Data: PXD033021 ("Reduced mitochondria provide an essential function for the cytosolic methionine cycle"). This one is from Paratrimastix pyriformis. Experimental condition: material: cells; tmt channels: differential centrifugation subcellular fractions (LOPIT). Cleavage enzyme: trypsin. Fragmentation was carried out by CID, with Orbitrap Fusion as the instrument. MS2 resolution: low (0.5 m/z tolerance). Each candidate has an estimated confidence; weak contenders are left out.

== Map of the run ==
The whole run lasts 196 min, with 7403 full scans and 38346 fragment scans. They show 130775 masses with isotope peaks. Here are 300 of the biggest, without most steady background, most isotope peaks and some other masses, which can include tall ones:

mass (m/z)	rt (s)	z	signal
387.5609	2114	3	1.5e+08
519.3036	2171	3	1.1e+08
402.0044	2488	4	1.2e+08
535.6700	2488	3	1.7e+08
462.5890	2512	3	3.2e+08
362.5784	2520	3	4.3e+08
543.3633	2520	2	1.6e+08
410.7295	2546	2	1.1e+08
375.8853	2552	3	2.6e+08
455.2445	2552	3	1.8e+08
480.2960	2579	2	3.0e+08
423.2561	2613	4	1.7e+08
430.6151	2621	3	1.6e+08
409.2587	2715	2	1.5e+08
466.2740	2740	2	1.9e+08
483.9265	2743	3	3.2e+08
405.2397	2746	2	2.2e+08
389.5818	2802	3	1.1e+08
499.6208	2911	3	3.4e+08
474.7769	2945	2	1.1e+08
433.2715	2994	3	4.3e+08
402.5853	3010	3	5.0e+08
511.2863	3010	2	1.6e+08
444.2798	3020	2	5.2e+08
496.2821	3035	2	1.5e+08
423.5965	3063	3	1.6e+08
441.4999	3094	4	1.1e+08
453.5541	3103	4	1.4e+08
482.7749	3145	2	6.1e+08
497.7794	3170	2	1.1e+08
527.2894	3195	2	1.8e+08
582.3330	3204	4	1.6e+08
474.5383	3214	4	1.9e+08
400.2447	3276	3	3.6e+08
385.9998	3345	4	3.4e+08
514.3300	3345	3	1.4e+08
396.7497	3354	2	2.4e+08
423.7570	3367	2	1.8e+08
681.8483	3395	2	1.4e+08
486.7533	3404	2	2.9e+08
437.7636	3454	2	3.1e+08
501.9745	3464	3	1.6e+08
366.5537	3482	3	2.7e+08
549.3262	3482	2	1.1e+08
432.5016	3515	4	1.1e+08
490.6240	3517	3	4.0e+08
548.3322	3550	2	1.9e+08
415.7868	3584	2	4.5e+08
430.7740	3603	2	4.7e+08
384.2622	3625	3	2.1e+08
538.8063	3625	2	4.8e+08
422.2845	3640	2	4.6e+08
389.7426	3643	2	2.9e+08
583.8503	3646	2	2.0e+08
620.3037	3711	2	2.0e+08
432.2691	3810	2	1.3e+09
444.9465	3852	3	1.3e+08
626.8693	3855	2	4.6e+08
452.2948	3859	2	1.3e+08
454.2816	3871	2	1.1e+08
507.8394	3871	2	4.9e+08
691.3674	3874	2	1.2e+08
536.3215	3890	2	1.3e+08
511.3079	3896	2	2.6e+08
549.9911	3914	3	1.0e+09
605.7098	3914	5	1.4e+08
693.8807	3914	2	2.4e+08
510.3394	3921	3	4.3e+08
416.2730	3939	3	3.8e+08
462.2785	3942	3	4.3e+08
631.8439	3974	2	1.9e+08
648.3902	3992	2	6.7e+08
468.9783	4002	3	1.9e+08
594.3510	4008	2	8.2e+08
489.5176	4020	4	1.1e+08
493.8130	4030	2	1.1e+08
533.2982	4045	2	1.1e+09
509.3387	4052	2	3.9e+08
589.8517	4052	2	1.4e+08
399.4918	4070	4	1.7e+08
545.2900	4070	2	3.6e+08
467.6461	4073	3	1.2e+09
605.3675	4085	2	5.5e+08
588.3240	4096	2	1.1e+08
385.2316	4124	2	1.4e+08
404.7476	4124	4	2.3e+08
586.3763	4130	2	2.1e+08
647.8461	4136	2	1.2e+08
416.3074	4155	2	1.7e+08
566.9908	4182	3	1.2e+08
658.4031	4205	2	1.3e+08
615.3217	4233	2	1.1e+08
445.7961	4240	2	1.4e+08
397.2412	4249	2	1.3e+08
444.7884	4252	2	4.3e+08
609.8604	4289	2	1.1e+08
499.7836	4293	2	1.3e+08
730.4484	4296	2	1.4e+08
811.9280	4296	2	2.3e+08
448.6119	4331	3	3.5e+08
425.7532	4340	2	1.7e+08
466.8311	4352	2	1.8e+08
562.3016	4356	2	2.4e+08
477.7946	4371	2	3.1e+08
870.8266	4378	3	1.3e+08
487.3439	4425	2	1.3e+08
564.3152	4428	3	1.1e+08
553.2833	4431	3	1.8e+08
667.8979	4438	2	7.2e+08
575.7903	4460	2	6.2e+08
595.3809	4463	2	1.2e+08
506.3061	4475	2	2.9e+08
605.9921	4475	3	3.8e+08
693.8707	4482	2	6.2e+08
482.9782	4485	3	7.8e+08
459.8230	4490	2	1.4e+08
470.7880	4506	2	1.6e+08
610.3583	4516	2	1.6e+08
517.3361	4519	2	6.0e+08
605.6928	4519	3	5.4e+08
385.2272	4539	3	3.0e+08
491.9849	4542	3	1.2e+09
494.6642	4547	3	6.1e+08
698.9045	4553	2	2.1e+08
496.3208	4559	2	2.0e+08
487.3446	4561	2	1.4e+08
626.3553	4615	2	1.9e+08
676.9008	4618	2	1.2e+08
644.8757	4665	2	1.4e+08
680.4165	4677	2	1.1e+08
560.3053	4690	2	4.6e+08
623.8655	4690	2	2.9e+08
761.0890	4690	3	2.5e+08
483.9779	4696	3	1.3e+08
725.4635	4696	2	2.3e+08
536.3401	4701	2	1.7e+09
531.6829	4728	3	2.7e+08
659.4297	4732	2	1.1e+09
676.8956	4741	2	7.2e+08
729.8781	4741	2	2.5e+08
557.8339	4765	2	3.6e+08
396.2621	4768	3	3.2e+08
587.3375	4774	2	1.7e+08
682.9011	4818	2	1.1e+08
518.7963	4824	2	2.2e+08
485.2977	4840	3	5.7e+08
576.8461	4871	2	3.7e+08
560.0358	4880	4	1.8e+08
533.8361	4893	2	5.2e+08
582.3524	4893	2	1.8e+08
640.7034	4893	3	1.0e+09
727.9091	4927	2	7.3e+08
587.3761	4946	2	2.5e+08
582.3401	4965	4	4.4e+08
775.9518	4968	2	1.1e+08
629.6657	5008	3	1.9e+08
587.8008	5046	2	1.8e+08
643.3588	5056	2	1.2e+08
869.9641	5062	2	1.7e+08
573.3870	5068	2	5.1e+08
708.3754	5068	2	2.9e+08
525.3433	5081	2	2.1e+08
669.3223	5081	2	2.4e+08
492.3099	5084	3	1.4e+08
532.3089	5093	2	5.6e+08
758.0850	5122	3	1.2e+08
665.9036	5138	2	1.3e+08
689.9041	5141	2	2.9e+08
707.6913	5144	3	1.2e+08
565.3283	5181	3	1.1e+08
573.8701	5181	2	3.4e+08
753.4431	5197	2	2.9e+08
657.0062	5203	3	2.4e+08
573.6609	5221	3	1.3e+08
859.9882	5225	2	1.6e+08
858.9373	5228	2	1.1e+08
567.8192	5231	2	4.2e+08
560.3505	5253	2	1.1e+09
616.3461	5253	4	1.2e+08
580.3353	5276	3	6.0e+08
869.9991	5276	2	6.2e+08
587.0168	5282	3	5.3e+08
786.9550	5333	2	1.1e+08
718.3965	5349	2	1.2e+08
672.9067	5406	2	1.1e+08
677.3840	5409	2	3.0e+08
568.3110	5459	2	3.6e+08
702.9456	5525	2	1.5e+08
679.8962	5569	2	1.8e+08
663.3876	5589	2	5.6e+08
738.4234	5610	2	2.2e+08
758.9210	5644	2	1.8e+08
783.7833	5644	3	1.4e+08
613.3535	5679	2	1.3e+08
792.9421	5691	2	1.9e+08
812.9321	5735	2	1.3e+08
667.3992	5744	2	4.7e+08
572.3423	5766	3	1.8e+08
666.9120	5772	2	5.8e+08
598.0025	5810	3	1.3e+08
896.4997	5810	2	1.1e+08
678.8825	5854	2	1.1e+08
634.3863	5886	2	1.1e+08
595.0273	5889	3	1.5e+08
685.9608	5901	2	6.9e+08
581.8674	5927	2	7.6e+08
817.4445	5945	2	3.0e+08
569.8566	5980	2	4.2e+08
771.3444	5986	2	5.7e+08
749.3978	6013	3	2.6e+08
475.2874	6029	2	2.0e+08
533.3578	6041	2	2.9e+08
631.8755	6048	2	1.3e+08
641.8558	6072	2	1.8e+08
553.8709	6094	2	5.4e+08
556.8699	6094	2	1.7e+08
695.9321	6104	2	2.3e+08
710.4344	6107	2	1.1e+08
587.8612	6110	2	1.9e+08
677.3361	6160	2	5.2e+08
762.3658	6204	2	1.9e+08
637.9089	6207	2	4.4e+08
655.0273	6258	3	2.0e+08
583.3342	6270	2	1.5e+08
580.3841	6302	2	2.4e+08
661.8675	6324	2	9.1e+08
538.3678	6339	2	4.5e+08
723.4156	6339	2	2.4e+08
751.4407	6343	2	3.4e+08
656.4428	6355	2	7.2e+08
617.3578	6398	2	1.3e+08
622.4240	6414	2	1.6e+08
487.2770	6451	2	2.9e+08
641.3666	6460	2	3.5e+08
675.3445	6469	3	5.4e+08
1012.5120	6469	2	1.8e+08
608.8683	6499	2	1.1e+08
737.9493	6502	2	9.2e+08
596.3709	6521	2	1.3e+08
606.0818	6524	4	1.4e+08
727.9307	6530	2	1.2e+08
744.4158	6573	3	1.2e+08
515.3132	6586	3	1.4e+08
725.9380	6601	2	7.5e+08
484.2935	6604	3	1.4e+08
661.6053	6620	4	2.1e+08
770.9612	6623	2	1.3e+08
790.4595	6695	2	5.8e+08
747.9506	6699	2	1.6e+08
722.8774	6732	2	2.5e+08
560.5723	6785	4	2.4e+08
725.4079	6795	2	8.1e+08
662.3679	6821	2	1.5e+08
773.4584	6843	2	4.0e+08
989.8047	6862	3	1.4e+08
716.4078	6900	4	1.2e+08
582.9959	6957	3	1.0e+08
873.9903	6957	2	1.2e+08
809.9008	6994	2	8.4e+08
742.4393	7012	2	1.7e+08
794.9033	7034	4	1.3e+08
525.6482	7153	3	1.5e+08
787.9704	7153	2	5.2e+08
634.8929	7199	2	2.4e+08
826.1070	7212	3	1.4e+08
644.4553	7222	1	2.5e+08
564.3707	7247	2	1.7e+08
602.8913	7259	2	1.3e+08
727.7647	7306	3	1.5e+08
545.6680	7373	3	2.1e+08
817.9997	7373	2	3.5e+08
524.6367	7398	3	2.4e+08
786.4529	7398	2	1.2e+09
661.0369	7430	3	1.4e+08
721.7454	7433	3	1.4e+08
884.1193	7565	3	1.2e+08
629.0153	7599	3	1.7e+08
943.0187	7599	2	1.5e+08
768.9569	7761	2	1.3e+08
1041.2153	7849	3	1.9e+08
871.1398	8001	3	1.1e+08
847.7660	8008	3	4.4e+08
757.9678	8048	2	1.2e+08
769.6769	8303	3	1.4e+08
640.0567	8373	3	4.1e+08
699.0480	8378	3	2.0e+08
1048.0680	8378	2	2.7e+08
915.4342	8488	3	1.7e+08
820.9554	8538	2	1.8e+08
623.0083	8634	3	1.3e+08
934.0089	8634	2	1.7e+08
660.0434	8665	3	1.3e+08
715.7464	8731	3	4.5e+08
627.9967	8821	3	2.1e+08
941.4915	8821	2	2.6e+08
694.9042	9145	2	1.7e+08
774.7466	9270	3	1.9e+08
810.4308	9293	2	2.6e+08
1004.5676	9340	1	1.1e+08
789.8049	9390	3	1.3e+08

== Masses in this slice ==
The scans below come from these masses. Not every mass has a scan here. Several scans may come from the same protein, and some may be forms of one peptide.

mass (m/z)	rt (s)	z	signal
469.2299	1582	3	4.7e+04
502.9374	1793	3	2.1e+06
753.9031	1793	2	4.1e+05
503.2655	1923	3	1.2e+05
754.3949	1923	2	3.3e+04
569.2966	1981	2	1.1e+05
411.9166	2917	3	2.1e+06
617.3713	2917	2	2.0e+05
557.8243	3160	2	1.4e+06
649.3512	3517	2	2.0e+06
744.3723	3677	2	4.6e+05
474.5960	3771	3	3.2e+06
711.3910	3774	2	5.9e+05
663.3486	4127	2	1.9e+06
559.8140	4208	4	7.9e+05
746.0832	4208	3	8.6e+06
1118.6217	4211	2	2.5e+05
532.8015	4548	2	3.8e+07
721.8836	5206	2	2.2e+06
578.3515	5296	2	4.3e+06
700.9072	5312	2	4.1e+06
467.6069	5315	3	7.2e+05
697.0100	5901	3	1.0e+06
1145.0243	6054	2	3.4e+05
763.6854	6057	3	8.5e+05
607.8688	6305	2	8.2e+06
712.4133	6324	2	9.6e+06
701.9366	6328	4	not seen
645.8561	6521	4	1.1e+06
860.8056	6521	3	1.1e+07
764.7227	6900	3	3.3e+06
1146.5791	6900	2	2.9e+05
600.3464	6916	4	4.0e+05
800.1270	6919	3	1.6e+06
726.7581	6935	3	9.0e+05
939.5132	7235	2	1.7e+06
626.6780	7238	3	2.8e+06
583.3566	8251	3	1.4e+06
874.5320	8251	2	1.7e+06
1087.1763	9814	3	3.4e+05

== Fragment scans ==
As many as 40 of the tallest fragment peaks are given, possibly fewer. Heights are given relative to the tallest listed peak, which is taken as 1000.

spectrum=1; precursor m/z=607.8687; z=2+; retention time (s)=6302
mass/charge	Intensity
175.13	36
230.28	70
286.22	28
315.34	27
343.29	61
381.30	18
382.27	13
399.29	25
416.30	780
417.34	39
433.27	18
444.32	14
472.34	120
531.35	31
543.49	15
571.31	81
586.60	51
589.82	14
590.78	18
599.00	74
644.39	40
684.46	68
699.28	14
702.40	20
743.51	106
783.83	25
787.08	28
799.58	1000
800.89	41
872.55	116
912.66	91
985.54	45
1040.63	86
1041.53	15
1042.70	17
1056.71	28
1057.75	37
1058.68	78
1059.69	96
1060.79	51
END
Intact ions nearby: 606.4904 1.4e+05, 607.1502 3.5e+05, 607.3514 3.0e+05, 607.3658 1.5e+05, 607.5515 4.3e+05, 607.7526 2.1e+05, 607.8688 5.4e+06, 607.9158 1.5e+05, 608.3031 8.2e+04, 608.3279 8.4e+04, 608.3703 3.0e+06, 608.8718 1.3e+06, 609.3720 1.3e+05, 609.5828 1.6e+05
Annotation:
b5	799.58
y3	416.30
b2	472.34
y7	872.55
y6	743.51
b6	912.66
b7	1040.63
b3	571.31
p-H2O++	599.00
b4	684.46
b1	343.29
y5	644.39
y3 isotope	417.34
y1	175.13
y4	531.35
y2-NH3	286.22
a1	315.34
y3-NH3	399.29
b7 isotope	1041.53
a3	543.49
a2	444.32
Interpretation: [TMT6plex]-LEVLDIQR
Estimated probability: 99%
Other candidates: none close

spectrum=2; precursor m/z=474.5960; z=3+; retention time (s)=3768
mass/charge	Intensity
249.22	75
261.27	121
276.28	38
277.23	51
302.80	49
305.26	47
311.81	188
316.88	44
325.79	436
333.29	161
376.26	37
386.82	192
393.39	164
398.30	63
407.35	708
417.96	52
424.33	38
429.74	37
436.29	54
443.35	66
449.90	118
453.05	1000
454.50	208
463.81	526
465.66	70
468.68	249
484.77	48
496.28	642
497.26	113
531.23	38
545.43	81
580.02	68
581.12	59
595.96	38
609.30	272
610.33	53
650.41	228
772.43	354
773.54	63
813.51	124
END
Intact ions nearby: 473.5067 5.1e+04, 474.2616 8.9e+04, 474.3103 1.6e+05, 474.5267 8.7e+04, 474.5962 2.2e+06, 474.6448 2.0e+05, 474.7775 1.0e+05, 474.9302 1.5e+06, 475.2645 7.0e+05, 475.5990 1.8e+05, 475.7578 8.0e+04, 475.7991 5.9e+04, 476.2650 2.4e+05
Annotation:
b5++	407.35
y4	496.28
b6++	463.81
b4++	325.79
y6	772.43
y5	609.30
p-H2O+++	468.68
b4	650.41
y6++	386.82
y3	333.29
b5	813.51
y4 isotope	497.26
b7++	545.43
b5-H2O++	398.30
y6 isotope	773.54
y5 isotope	610.33
y8++	484.77
y5++	305.26
b8++	595.96
b3++	276.28
Interpretation: [TMT6plex]-HSPVYLYTGR
Estimated probability: 99%
Other candidates: none close

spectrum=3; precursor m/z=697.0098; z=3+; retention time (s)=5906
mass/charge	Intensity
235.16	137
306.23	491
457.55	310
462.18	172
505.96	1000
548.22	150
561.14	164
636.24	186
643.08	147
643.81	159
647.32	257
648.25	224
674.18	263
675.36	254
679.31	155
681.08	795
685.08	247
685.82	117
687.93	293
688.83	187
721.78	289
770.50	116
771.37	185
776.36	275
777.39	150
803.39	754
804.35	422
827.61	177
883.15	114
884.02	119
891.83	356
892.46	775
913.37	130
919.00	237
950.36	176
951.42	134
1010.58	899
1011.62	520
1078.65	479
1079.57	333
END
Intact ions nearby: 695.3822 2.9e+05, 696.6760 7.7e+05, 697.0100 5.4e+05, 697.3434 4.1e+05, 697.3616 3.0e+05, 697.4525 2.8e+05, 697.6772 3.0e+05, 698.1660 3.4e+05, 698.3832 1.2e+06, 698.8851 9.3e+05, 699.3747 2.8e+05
Annotation:
y8++	505.96
y8	1010.58
b13++	892.46
y8 isotope	1011.62
y2	306.23
y7++	457.55
b10++	721.78
y6 or a5	776.36
y5 or a4	647.32
b11++	771.37
y10++	643.81
y4	548.22
y7	913.37
Interpretation: [TMT6plex]-N[Deamidated]SGWEFQPHEVIEMR
Estimated probability: 50%
Other candidates: [TMT6plex]-NSGWEFQPHEVIEMR picked at isotope +1 (25%); [TMT6plex]-NSGWEFQ[Deamidated]PHEVIEMR (10%)

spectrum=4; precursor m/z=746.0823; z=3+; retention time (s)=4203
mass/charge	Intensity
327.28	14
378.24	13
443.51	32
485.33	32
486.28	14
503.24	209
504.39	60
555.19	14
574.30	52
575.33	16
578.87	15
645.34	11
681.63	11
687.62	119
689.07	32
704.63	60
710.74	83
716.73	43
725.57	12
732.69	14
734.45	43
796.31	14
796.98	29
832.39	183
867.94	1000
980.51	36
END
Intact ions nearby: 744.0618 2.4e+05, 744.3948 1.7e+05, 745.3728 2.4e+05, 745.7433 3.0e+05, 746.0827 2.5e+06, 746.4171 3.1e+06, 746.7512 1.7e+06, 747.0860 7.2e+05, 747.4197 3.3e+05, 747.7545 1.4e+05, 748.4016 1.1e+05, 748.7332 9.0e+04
Annotation:
b14++	867.94
y5	503.24
b13++	832.39
y5 isotope	504.39
y6	574.30
b16++	980.51
b5++	443.51
y5-H2O	485.33
b10++	689.07
y6 isotope	575.33
Interpretation: [TMT6plex]-K[TMT6plex]GVAAPPPAESQAAPQTSA
Estimated probability: 90%
Other candidates: none close

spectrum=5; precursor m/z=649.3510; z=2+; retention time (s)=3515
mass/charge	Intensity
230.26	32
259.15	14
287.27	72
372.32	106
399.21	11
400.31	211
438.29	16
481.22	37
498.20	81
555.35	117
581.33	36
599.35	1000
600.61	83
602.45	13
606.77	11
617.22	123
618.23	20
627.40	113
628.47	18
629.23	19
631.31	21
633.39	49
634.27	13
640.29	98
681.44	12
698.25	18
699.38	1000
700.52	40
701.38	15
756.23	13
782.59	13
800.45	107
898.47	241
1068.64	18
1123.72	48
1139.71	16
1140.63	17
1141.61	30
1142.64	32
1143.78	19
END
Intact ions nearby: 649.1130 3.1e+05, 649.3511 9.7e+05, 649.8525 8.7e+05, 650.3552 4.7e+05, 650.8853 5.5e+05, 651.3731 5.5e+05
Annotation:
y5	599.35
b5	699.38
y8	898.47
b2	400.31
b6	800.45
a2	372.32
p-H2O++	640.29
y4	498.20
b1	287.27
b9	1123.72
b5 isotope	700.52
y4-NH3	481.22
y5-H2O	581.33
b5-H2O	681.44
Interpretation: [TMT6plex]-GIPSDTPPER
Estimated probability: 99%
Other candidates: none close

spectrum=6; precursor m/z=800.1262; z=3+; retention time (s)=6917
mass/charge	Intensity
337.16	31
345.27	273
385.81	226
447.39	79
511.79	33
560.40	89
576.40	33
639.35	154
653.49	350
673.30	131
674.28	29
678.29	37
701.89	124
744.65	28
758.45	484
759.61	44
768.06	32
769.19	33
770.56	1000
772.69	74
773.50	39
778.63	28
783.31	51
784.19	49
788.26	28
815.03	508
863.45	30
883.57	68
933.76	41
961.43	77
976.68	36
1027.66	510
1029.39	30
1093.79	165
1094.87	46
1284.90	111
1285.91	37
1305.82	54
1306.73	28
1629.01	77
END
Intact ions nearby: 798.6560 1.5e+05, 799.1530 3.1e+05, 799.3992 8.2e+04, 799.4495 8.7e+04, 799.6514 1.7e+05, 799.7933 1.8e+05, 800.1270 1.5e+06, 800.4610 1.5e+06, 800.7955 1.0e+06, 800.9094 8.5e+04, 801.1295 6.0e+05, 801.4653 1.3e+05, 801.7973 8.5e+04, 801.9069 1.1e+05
Annotation:
y5	770.56
y16++	1027.66
b12++	815.03
b11++	758.45
b9++	653.49
b1	345.27
y5++	385.81
y8	1093.79
y4	673.30
b10++	701.89
b8++	560.40
y2	447.39
b12	1629.01
y6	883.57
b9	1305.82
y8 isotope	1094.87
b15++	976.68
b7++	511.79
y3	576.40
b13++	863.45
y4 isotope	674.28
b9 isotope	1306.73
Interpretation: [TMT6plex]-DPRPNVNPWPLLPPEAK[TMT6plex]
Estimated probability: 99%
Other candidates: none close

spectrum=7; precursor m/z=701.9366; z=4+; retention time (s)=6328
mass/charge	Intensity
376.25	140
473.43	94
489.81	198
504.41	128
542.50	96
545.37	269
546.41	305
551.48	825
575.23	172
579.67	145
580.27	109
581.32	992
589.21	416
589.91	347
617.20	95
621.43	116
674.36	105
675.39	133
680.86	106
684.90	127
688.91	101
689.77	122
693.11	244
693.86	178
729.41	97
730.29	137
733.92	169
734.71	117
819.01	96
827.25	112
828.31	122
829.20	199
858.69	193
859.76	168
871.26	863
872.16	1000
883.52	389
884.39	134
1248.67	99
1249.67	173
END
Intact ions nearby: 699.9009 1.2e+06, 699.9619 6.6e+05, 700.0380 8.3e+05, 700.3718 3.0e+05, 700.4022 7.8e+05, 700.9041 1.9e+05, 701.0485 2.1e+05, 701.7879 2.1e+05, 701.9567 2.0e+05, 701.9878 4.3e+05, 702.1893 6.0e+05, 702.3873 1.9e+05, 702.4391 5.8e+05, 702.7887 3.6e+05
Annotation: no assignments
Interpretation: no confident match

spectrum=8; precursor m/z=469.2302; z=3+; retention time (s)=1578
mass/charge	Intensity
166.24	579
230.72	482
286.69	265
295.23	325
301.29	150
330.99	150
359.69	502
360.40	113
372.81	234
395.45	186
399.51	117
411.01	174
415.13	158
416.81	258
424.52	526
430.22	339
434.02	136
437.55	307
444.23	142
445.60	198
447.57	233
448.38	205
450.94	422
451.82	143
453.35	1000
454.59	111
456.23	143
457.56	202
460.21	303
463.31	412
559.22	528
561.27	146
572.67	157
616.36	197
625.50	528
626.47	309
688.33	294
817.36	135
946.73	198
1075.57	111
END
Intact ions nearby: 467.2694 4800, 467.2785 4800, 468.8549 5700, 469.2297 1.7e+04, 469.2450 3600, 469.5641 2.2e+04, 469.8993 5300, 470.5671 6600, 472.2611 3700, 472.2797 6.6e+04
Annotation:
y4++	295.23
y7++	460.21
b6	946.73
b8++	616.36
y6++	395.45
y5++	330.99
b7	1075.57
Interpretation: [TMT6plex]-EEEEAEERR
Estimated probability: 90%
Other candidates: none close

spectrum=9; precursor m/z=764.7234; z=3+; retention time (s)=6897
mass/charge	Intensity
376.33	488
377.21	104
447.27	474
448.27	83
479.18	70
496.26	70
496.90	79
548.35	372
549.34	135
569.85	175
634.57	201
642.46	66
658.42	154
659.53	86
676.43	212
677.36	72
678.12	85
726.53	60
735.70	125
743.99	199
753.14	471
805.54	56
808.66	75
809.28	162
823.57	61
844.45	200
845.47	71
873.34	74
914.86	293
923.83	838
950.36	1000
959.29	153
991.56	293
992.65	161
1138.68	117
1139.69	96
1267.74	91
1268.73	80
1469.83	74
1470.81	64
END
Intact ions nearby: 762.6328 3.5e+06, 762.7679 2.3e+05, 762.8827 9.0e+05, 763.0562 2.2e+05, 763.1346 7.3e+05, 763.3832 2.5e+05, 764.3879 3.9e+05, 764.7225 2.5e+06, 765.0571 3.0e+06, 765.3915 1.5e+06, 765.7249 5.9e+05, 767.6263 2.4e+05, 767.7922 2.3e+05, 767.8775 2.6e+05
Annotation:
b15-H2O++	950.36
b14++	923.83
y1	376.33
y2	447.27
y3	548.35
b7	991.56
y4	676.43
b9++	634.57
b6	844.45
b8++	569.85
b7 isotope	992.65
b4	658.42
b15++ or y15-H2O++	959.29
y3 isotope	549.34
b11++	735.70
b8	1138.68
y1 isotope	377.21
b8 isotope	1139.69
b9	1267.74
b4 isotope	659.53
b10++	678.12
y2 isotope	448.27
b9 isotope	1268.73
b11	1469.83
y4 isotope	677.36
b6 isotope	845.47
b7++	496.26
y9-H2O++	642.46
b11 isotope	1470.81
y5	823.57
b11-H2O++	726.53
y5-H2O	805.54
Interpretation: [TMT6plex]-QTQADAFFESDFQTAK[TMT6plex]
Estimated probability: 99%
Other candidates: none close

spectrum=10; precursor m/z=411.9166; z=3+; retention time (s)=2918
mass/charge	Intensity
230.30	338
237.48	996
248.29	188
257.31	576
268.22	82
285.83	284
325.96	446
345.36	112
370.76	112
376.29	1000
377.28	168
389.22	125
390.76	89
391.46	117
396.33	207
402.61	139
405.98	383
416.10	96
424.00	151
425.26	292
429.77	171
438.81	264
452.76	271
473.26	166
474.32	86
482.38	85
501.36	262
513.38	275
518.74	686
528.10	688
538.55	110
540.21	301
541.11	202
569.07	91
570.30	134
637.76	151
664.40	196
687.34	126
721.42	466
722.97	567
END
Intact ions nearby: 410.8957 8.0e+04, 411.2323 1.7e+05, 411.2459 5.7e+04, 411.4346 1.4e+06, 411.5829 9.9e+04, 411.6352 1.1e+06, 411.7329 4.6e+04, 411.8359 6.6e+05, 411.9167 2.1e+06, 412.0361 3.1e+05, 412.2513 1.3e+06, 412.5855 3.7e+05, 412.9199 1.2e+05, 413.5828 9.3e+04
Annotation:
y1	376.29
y2++	257.31
b5	721.42
p-H2O+++	405.98
y3++	285.83
y2	513.38
y6++	452.76
b3	501.36
b4	664.40
b6++	429.77
y1 isotope	377.28
a3	473.26
y3	570.30
Interpretation: [TMT6plex]-TIGYGHK[TMT6plex]
Estimated probability: 95%
Other candidates: none close

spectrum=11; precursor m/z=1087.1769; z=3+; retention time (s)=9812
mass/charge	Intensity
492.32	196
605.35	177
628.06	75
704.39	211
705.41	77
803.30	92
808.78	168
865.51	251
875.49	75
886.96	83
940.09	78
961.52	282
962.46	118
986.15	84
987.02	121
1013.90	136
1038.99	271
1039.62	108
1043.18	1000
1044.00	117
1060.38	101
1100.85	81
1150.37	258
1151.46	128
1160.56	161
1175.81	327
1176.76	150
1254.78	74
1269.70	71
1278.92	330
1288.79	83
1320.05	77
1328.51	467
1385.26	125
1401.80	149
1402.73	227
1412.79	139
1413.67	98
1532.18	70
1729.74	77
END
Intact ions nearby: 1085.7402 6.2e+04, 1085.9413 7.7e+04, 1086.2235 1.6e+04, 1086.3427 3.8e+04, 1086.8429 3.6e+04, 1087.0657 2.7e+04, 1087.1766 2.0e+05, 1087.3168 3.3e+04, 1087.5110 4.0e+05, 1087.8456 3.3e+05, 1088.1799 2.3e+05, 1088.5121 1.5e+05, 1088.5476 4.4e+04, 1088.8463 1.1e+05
Annotation:
b16++	1043.18
b22++	1328.51
b21++	1278.92
y11	1175.81
y9	961.52
b18++	1150.37
b13++	865.51
y13	1402.73
y6	704.39
y4	492.32
y5	605.35
y11 isotope	1176.76
y9 isotope	962.46
y16++	886.96
y12	1288.79
b17++	1100.85
b13	1729.74
y6 isotope	705.41
b9++	628.06
b21-H2O++	1269.70
Interpretation: [TMT6plex]-MTEDM[Oxidation]NDDGFSQIQNIDVSAVVIDAMR
Estimated probability: 65%
Other candidates: [TMT6plex]-M[Oxidation]TEDMNDDGFSQIQNIDVSAVVIDAMR (30%)

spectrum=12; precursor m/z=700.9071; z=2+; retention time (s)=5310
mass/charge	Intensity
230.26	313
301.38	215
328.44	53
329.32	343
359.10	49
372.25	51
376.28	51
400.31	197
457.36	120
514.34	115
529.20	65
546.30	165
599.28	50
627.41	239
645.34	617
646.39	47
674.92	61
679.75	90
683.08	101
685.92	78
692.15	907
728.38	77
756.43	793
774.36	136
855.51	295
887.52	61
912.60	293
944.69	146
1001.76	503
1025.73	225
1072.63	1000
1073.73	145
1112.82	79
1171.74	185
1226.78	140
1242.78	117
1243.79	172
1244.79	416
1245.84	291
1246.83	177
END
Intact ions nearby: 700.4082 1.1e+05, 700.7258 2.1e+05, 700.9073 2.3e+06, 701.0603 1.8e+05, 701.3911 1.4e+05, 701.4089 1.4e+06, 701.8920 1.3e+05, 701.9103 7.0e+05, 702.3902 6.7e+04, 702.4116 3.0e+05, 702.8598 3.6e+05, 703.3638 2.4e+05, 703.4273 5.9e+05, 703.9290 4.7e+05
Annotation:
y11	1072.63
p-H2O++	692.15
b6	756.43
y6	645.34
y10	1001.76
b1	329.32
b7	855.51
b8	912.60
b5	627.41
b9	1025.73
a1	301.38
b2	400.31
y5	546.30
y9	944.69
y11 isotope	1073.73
b11	1226.78
y7	774.36
b3	457.36
b4	514.34
b10	1112.82
a6	728.38
y5-NH3	529.20
y8	887.52
a2	372.25
y3	376.28
a5	599.28
y3-NH3	359.10
y6 isotope	646.39
Interpretation: [TMT6plex]-VAGGLEVGLSNR
Estimated probability: 99%
Other candidates: none close

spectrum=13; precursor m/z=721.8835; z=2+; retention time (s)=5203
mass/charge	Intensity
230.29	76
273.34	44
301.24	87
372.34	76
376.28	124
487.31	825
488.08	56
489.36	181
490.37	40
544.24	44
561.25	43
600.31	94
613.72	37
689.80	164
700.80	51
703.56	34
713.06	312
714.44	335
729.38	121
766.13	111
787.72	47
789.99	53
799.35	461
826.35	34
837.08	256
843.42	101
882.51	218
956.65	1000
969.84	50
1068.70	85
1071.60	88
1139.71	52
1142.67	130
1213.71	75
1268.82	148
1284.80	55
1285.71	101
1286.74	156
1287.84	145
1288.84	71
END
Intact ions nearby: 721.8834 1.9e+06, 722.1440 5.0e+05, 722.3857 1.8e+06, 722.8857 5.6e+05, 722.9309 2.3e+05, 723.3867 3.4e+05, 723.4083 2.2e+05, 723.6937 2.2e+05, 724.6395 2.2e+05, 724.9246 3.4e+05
Annotation:
y8	956.65
b3	487.31
b5	714.44
p-H2O++	713.06
b7	882.51
b10	1268.82
y10	1142.67
y6	729.38
y7	843.42
b4	600.31
y9	1071.60
b1	301.24
b8	1068.70
b2	372.34
b9	1139.71
a1	273.34
y4-NH3	544.24
y4	561.25
y7-NH3	826.35
Interpretation: [TMT6plex]-AADLNPAWAER
Estimated probability: 99%
Other candidates: none close

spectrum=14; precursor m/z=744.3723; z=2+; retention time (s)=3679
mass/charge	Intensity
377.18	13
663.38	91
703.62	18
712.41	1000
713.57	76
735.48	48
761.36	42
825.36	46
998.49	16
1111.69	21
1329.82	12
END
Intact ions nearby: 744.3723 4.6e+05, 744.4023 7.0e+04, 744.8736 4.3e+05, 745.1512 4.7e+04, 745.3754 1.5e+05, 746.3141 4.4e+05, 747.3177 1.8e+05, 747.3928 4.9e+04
Annotation:
y6	663.38
p-H2O++	735.48
b5	825.36
y7-NH3	761.36
y10	1111.69
y9	998.49
b1	377.18
Interpretation: [TMT6plex]-M[Oxidation]IGYDQSSVSR
Estimated probability: 90%
Other candidates: none close

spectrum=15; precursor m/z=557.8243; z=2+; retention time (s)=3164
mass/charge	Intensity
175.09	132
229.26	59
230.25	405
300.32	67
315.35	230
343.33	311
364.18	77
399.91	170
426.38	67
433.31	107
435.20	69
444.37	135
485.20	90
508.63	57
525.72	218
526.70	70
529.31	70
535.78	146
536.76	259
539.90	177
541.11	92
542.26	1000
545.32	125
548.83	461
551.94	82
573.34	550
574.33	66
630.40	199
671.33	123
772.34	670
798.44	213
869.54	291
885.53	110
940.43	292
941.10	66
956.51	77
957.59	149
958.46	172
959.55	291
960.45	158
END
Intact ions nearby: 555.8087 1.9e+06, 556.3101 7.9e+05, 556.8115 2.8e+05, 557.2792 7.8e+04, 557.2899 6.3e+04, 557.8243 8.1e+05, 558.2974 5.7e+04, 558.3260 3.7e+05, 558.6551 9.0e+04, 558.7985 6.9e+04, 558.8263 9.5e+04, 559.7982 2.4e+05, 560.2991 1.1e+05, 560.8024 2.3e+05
Annotation:
y6	542.26
y8	772.34
b3	573.34
p-H2O++	548.83
b1	343.33
b8	940.43
b7	869.54
a1	315.35
b6	798.44
b4	630.40
b2	444.37
y1	175.09
a3	545.32
y7	671.33
y5	485.20
b2-H2O	426.38
b3 isotope	574.33
y2-NH3	229.26
Interpretation: [TMT6plex]-ITEGPAAAR
Estimated probability: 99%
Other candidates: none close

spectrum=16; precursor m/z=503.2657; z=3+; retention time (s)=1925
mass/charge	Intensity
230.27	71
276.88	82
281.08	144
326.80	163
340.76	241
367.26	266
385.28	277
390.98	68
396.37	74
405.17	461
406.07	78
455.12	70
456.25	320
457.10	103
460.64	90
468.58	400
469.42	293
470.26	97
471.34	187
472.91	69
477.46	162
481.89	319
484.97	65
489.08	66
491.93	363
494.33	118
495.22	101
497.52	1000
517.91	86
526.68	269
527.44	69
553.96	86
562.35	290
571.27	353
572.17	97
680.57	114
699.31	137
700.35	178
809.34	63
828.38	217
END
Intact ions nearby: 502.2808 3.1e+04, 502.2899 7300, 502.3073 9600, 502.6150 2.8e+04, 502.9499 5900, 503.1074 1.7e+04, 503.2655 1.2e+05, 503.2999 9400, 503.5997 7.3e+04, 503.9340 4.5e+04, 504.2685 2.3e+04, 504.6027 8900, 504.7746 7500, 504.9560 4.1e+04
Annotation:
p-H2O+++	497.52
b5++	405.17
y5 or y10++	571.27
y4	456.25
b8++ or y10-H2O++	562.35
y3	385.28
b7++	526.68
b1	367.26
b4++	340.76
y7	828.38
y6	699.31
y4 isotope	457.10
b7-H2O++	517.91
b5-H2O++	396.37
b5	809.34
Interpretation: [TMT6plex]-HQGQQ[Deamidated]QDAPLR
Estimated probability: 85%
Other candidates: [TMT6plex]-HQGQQQ[Deamidated]DAPLR (10%)

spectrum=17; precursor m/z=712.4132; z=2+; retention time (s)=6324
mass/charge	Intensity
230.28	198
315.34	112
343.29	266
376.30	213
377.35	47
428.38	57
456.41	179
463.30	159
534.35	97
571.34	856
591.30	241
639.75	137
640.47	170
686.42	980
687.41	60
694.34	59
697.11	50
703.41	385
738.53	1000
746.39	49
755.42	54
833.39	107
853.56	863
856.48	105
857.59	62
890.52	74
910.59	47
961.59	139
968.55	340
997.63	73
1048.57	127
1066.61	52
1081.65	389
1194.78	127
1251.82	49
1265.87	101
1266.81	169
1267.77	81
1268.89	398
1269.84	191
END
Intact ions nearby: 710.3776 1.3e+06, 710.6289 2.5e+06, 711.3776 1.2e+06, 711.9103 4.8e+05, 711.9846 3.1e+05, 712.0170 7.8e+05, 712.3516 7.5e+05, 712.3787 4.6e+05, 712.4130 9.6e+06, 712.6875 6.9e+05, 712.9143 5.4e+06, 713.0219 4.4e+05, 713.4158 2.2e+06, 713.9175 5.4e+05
Annotation:
y5	738.53
b4	686.42
y6	853.56
b3	571.34
y8	1081.65
p-H2O++	703.41
y7	968.55
b1	343.29
y4	591.30
y1	376.30
b2	456.41
y2	463.30
b7	961.59
b8	1048.57
a1	315.34
b5	833.39
y3	534.35
b6	890.52
b4 isotope	687.41
a2	428.38
y1 isotope	377.35
Interpretation: [TMT6plex]-LIDDFGASK[TMT6plex]
Estimated probability: 99%
Other candidates: none close

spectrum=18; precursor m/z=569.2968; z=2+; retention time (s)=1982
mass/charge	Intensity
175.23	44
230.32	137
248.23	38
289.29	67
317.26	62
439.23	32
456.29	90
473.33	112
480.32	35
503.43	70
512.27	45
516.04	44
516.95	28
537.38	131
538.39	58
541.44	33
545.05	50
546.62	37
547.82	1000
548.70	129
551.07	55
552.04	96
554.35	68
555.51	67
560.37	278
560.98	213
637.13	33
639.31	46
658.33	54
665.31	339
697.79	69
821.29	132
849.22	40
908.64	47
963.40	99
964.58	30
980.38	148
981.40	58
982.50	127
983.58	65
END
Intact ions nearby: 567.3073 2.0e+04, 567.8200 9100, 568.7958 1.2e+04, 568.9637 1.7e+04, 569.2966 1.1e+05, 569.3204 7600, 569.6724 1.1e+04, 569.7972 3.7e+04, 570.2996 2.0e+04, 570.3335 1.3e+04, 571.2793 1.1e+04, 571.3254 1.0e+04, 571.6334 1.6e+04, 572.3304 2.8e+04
Annotation:
b4	665.31
p-H2O++	560.37
y7	821.29
b3	537.38
y4	473.33
b7	963.40
y4-NH3	456.29
b1	317.26
b3 isotope	538.39
y6	658.33
y1	175.23
b2	480.32
b7 isotope	964.58
Interpretation: [TMT6plex]-SYGQPSNR
Estimated probability: 99%
Other candidates: none close

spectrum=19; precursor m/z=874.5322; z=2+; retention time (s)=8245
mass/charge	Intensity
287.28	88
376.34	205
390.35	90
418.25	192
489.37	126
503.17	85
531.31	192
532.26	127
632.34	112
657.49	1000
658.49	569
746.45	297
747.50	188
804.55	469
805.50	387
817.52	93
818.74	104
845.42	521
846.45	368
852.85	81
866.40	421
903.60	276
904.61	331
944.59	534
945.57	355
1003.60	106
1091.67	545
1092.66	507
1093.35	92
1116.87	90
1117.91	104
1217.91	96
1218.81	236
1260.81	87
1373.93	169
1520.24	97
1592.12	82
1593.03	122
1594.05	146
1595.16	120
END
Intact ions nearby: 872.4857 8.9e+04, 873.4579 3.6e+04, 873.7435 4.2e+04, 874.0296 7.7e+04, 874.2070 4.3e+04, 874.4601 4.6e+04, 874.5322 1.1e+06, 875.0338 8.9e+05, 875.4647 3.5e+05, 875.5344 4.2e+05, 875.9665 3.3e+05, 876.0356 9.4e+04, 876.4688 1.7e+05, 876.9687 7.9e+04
Annotation:
y4	657.49
y4 isotope	658.49
b8	1091.67
b7	944.59
b6	845.42
y5	804.55
p-NH3++	866.40
b7 isotope	945.57
b5	746.45
y6	903.60
y1	376.34
b3	531.31
b2	418.25
b5 isotope	747.50
y2	489.37
b4	632.34
y9	1217.91
a6	817.52
a2	390.35
y8	1116.87
b1	287.28
Interpretation: [TMT6plex]-GMITNVVFPALK[TMT6plex]
Estimated probability: 99%
Other candidates: none close

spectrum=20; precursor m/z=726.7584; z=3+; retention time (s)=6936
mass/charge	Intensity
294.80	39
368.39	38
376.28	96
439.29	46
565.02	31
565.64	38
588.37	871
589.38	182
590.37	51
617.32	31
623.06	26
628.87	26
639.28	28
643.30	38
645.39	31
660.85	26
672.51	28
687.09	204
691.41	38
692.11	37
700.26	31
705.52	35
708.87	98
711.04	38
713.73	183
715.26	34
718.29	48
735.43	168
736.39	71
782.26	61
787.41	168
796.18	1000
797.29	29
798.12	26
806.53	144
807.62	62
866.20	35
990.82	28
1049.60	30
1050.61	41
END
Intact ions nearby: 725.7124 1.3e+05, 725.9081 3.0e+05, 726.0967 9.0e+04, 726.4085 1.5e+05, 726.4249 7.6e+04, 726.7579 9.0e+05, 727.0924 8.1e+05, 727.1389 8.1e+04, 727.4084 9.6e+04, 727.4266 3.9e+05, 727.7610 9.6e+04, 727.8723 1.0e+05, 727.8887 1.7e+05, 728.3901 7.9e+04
Annotation:
b12++	796.18
y3	588.37
y10++ or b10++	687.09
b11-H2O++	713.73
y3 isotope	589.38
y4	735.43
b12-H2O++ or b12-NH3++	787.41
b5 or y5	806.53
y1	376.28
y4 isotope	736.39
y3++	294.80
y4++	368.39
y7	1049.60
b9++	623.06
Interpretation: YTALK[TMT6plex]PLLDQAFPDK[TMT6plex]
Estimated probability: 99%
Other candidates: none close

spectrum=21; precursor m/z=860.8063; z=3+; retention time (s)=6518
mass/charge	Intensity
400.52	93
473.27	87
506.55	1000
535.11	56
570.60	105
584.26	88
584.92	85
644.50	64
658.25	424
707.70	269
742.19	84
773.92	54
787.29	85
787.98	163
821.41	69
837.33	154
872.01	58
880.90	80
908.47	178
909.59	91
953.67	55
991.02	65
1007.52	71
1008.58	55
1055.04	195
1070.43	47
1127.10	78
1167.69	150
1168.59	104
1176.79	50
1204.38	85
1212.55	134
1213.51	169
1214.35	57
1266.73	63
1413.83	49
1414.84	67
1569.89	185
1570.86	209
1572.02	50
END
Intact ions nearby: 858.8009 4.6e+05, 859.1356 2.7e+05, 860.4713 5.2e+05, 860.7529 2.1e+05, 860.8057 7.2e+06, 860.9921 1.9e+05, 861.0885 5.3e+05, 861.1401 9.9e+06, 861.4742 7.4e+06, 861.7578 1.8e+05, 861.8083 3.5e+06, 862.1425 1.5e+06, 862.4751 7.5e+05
Compared with scan 18, the neutral mass is about 1442.82 Da heavier. Shared peaks include that scan's y4, y6 and y7.
Annotation:
b5++	506.55
y6	658.25
b9++ or y12++	707.70
y14 isotope	1570.86
b15++	1055.04
y14	1569.89
y8	908.47
b11++	837.33
b7 or y10	1167.69
b3++	400.52
y8 isotope	909.59
y4	473.27
b10++	787.29
b12++	880.90
y9	1007.52
y7	821.41
b14++	991.02
y11	1266.73
b6++	535.11
y9 isotope	1008.58
y17++	1070.43
Interpretation: [TMT6plex]-VLK[TMT6plex]PDGVFVC[Carbamidomethyl]VSYGQPSNR
Estimated probability: 99%
Other candidates: none close

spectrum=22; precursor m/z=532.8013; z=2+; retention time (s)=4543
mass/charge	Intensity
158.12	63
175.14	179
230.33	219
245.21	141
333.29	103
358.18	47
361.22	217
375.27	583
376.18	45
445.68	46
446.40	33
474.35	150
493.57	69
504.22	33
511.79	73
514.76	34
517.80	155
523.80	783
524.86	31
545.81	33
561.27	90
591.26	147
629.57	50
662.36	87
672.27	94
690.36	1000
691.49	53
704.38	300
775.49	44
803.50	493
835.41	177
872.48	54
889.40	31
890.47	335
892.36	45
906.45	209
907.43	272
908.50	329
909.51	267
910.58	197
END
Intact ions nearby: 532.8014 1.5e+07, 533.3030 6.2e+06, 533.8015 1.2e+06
Annotation:
b4	690.36
p-H2O++	523.80
y3	375.27
b5	803.50
b6	890.47
y6	704.38
b1	361.22
y1	175.14
b2	474.35
y5	591.26
y2-NH3	245.21
a1	333.29
b4-H2O	672.27
b3	561.27
a4	662.36
y1-NH3	158.12
b6-H2O	872.48
b4 isotope	691.49
y3-NH3	358.18
y3 isotope	376.18
a5	775.49
y4	504.22
a2	446.40
Interpretation: [TMT6plex]-MLSEISR
Estimated probability: 99%
Other candidates: none close

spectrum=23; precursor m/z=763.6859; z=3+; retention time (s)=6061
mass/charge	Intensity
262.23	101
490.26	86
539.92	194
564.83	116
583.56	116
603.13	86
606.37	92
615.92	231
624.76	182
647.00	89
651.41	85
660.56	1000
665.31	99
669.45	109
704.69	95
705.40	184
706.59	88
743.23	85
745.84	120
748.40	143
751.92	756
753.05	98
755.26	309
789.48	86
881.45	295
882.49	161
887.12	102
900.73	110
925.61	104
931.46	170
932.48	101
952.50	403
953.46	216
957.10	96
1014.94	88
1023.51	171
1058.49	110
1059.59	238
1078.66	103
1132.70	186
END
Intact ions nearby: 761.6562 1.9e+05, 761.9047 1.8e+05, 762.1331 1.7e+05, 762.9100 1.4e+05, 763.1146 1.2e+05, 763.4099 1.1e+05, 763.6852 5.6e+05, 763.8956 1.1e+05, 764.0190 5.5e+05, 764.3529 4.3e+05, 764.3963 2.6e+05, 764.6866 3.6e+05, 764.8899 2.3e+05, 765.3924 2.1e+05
Annotation:
b11-H2O++	660.56
y8	952.50
y7	881.45
y8 isotope	953.46
y9	1023.51
b7	931.46
y7 isotope	882.49
y6-H2O	748.40
b9++	583.56
b15++	900.73
b11++	669.45
b8	1078.66
y2	262.23
b7 isotope	932.48
b16++	957.10
y11++	606.37
y4	490.26
Interpretation: [TMT6plex]-AAIEDSDFSTAADEM[Oxidation]LDSR
Estimated probability: 90%
Other candidates: none close

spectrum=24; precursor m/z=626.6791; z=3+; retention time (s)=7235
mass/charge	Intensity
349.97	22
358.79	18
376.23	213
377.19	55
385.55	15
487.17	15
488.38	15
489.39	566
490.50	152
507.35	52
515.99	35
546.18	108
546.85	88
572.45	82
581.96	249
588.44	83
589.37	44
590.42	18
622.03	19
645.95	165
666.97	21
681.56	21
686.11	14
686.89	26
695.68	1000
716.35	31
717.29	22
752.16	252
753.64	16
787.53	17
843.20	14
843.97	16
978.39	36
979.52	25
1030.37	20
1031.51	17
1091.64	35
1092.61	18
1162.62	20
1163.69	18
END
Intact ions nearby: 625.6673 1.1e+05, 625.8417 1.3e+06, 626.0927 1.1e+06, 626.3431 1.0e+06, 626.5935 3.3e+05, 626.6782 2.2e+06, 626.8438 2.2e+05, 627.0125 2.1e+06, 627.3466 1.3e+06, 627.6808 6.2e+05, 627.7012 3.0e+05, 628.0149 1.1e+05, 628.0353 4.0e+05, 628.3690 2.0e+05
Annotation:
b10++	695.68
y2	489.39
b11++	752.16
b8++	581.96
y1	376.23
b9++	645.95
y2 isotope	490.50
b7++	546.18
y3	588.44
y1 isotope	377.19
b6	978.39
b7	1091.64
b6 isotope	979.52
b8	1162.62
b8 isotope	1163.69
b7 isotope	1092.61
y5	787.53
Interpretation: [TMT6plex]-AWSC[Carbamidomethyl]DEIAQVIK[TMT6plex]
Estimated probability: 99%
Other candidates: none close

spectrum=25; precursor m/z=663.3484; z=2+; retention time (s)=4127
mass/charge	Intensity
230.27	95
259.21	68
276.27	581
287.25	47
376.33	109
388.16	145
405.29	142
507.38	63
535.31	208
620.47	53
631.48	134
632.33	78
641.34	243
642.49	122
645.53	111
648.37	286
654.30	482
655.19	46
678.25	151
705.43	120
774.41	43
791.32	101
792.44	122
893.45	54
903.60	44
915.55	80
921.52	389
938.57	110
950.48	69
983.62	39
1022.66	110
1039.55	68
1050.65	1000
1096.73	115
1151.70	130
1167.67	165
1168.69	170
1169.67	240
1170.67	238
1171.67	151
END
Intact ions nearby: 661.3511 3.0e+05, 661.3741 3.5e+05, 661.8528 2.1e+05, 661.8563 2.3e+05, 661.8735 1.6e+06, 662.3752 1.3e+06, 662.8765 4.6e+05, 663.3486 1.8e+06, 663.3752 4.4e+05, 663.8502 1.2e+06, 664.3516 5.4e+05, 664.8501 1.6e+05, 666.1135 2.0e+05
Annotation:
b8	1050.65
y2	276.27
p-H2O++	654.30
b7	921.52
b4	648.37
b3	535.31
y6	678.25
b2 or y3-NH3	388.16
y3	405.29
b9	1151.70
b6	792.44
b5	705.43
y8	938.57
y7	791.32
y9	1039.55
a3	507.38
a7	893.45
a4	620.47
b1	287.25
b7-H2O	903.60
Interpretation: [TMT6plex]-GTFLGSEETR
Estimated probability: 99%
Other candidates: none close

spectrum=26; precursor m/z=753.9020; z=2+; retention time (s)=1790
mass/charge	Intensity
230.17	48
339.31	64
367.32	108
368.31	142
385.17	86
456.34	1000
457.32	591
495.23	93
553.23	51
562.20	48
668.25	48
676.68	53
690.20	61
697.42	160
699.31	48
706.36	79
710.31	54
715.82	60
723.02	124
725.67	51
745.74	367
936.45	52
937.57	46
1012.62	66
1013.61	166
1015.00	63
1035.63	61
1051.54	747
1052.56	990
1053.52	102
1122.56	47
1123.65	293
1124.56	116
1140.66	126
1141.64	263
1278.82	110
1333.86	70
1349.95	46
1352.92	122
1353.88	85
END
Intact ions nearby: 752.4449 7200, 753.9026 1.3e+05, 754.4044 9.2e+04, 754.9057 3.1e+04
Against scan 16, the neutral mass is about 0.99 Da lighter. The peaks in common include scan 16's b1, y3, y4 and y6.
Annotation:
y4	456.34
b7	1051.54
p-NH3++	745.74
y10-NH3	1123.65
y3-NH3	368.31
y10	1140.66
y10-NH3 isotope	1124.56
b1	367.32
b2	495.23
y3	385.17
y9	1012.62
a1	339.31
b6	936.45
y6	699.31
Interpretation: [TMT6plex]-HQGQQQDAPLR
Estimated probability: 99%
Other candidates: none close

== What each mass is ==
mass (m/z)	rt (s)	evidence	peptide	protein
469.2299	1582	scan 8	[TMT6plex]-EEEEAEERR	tryptophan--tRNA ligase (A0ABQ8UH60)
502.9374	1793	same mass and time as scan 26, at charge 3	[TMT6plex]-HQGQQQDAPLR	tryptophan--tRNA ligase (A0ABQ8UH60)
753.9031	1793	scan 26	[TMT6plex]-HQGQQQDAPLR	tryptophan--tRNA ligase (A0ABQ8UH60)
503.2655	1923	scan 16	[TMT6plex]-HQGQQ[Deamidated]QDAPLR (site uncertain)	tryptophan--tRNA ligase (A0ABQ8UH60)
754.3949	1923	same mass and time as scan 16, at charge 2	[TMT6plex]-HQGQQ[Deamidated]QDAPLR (site uncertain)	tryptophan--tRNA ligase (A0ABQ8UH60)
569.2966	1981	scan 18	[TMT6plex]-SYGQPSNR	Methyltransferase type 11 domain-containing protein (A0ABQ8UF84)
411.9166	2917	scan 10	[TMT6plex]-TIGYGHK[TMT6plex]	Glycoside hydrolase family 24 (A0ABQ8UDF7)
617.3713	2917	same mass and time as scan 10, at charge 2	[TMT6plex]-TIGYGHK[TMT6plex]	Glycoside hydrolase family 24 (A0ABQ8UDF7)
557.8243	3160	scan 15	[TMT6plex]-ITEGPAAAR	C2 domain-containing protein (A0ABQ8UT28)
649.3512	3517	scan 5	[TMT6plex]-GIPSDTPPER	C2 domain-containing protein (A0ABQ8UT28)
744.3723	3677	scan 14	[TMT6plex]-M[Oxidation]IGYDQSSVSR	tryptophan--tRNA ligase (A0ABQ8UH60)
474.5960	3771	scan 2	[TMT6plex]-HSPVYLYTGR	tryptophan--tRNA ligase (A0ABQ8UH60)
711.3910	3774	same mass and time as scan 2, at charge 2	[TMT6plex]-HSPVYLYTGR	tryptophan--tRNA ligase (A0ABQ8UH60)
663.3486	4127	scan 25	[TMT6plex]-GTFLGSEETR	C2 domain-containing protein (A0ABQ8UT28)
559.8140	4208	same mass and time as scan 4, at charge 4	[TMT6plex]-K[TMT6plex]GVAAPPPAESQAAPQTSA	Methyltransferase type 11 domain-containing protein (A0ABQ8UF84)
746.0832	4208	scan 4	[TMT6plex]-K[TMT6plex]GVAAPPPAESQAAPQTSA	Methyltransferase type 11 domain-containing protein (A0ABQ8UF84)
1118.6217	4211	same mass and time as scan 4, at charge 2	[TMT6plex]-K[TMT6plex]GVAAPPPAESQAAPQTSA	Methyltransferase type 11 domain-containing protein (A0ABQ8UF84)
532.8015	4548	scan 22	[TMT6plex]-MLSEISR	Methyltransferase type 11 domain-containing protein (A0ABQ8UF84)
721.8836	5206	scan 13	[TMT6plex]-AADLNPAWAER	C2 domain-containing protein (A0ABQ8UT28)
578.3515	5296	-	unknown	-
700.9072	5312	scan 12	[TMT6plex]-VAGGLEVGLSNR	Uncharacterized protein (A0ABQ8UW39)
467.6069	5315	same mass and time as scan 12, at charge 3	[TMT6plex]-VAGGLEVGLSNR	Uncharacterized protein (A0ABQ8UW39)
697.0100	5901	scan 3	[TMT6plex]-N[Deamidated]SGWEFQPHEVIEMR (uncertain)	Uncharacterized protein (A0ABQ8UW39)
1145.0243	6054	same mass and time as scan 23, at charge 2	[TMT6plex]-AAIEDSDFSTAADEM[Oxidation]LDSR	Glycoside hydrolase family 24 (A0ABQ8UDF7)
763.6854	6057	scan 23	[TMT6plex]-AAIEDSDFSTAADEM[Oxidation]LDSR	Glycoside hydrolase family 24 (A0ABQ8UDF7)
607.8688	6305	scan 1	[TMT6plex]-LEVLDIQR	Uncharacterized protein (A0ABQ8UW39)
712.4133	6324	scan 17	[TMT6plex]-LIDDFGASK[TMT6plex]	tryptophan--tRNA ligase (A0ABQ8UH60)
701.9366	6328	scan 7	unknown	-
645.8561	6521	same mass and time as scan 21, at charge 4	[TMT6plex]-VLK[TMT6plex]PDGVFVC[Carbamidomethyl]VSYGQPSNR	Methyltransferase type 11 domain-containing protein (A0ABQ8UF84)
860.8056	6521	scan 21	[TMT6plex]-VLK[TMT6plex]PDGVFVC[Carbamidomethyl]VSYGQPSNR	Methyltransferase type 11 domain-containing protein (A0ABQ8UF84)
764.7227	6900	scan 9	[TMT6plex]-QTQADAFFESDFQTAK[TMT6plex]	Glycoside hydrolase family 24 (A0ABQ8UDF7)
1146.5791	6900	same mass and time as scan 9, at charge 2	[TMT6plex]-QTQADAFFESDFQTAK[TMT6plex]	Glycoside hydrolase family 24 (A0ABQ8UDF7)
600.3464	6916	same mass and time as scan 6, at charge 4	[TMT6plex]-DPRPNVNPWPLLPPEAK[TMT6plex]	Uncharacterized protein (A0ABQ8UW39)
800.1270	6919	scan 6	[TMT6plex]-DPRPNVNPWPLLPPEAK[TMT6plex]	Uncharacterized protein (A0ABQ8UW39)
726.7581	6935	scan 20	YTALK[TMT6plex]PLLDQAFPDK[TMT6plex]	Methyltransferase type 11 domain-containing protein (A0ABQ8UF84)
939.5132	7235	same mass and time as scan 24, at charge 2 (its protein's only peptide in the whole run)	[TMT6plex]-AWSC[Carbamidomethyl]DEIAQVIK[TMT6plex]	Spore coat protein (A0ABQ8UNJ7) (rests on one peptide)
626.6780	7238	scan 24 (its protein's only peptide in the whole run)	[TMT6plex]-AWSC[Carbamidomethyl]DEIAQVIK[TMT6plex]	Spore coat protein (A0ABQ8UNJ7) (rests on one peptide)
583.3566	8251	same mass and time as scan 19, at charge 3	[TMT6plex]-GMITNVVFPALK[TMT6plex]	tryptophan--tRNA ligase (A0ABQ8UH60)
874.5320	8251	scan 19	[TMT6plex]-GMITNVVFPALK[TMT6plex]	tryptophan--tRNA ligase (A0ABQ8UH60)
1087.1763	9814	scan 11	[TMT6plex]-MTEDM[Oxidation]NDDGFSQIQNIDVSAVVIDAMR (site uncertain)	Methyltransferase type 11 domain-containing protein (A0ABQ8UF84)

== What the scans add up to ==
- Scans 1, 3, 6 and 12: 4 peptides of Uncharacterized protein (PAPYR_690, A0ABQ8UW39). These scans cover residues 39-50, 115-129 and 167-191 of its 339 residues.
- Scans 2, 8, 14, 16, 17, 19 and 26: 6 peptides of tryptophan--tRNA ligase (PAPYR_5765, A0ABQ8UH60). These scans cover residues 23-31, 73-82, 250-260, 576-586, 658-669 and 1357-1365 of its 2800 residues.
- Scans 4, 11, 18, 20, 21 and 22: 6 peptides of Methyltransferase type 11 domain-containing protein (PAPYR_6439, A0ABQ8UF84). These scans cover residues 27-41, 55-81, 132-157 and 199-217 of its 217 residues.
- Scans 5, 13, 15 and 25: 4 peptides of C2 domain-containing protein (PAPYR_905, A0ABQ8UT28). These scans cover residues 322-331, 459-467, 669-679 and 1100-1109 of its 1717 residues.
- Scans 9, 10 and 23: 3 peptides of Glycoside hydrolase family 24 (PAPYR_7221, A0ABQ8UDF7). These scans cover residues 78-84, 95-110 and 151-169 of its 191 residues.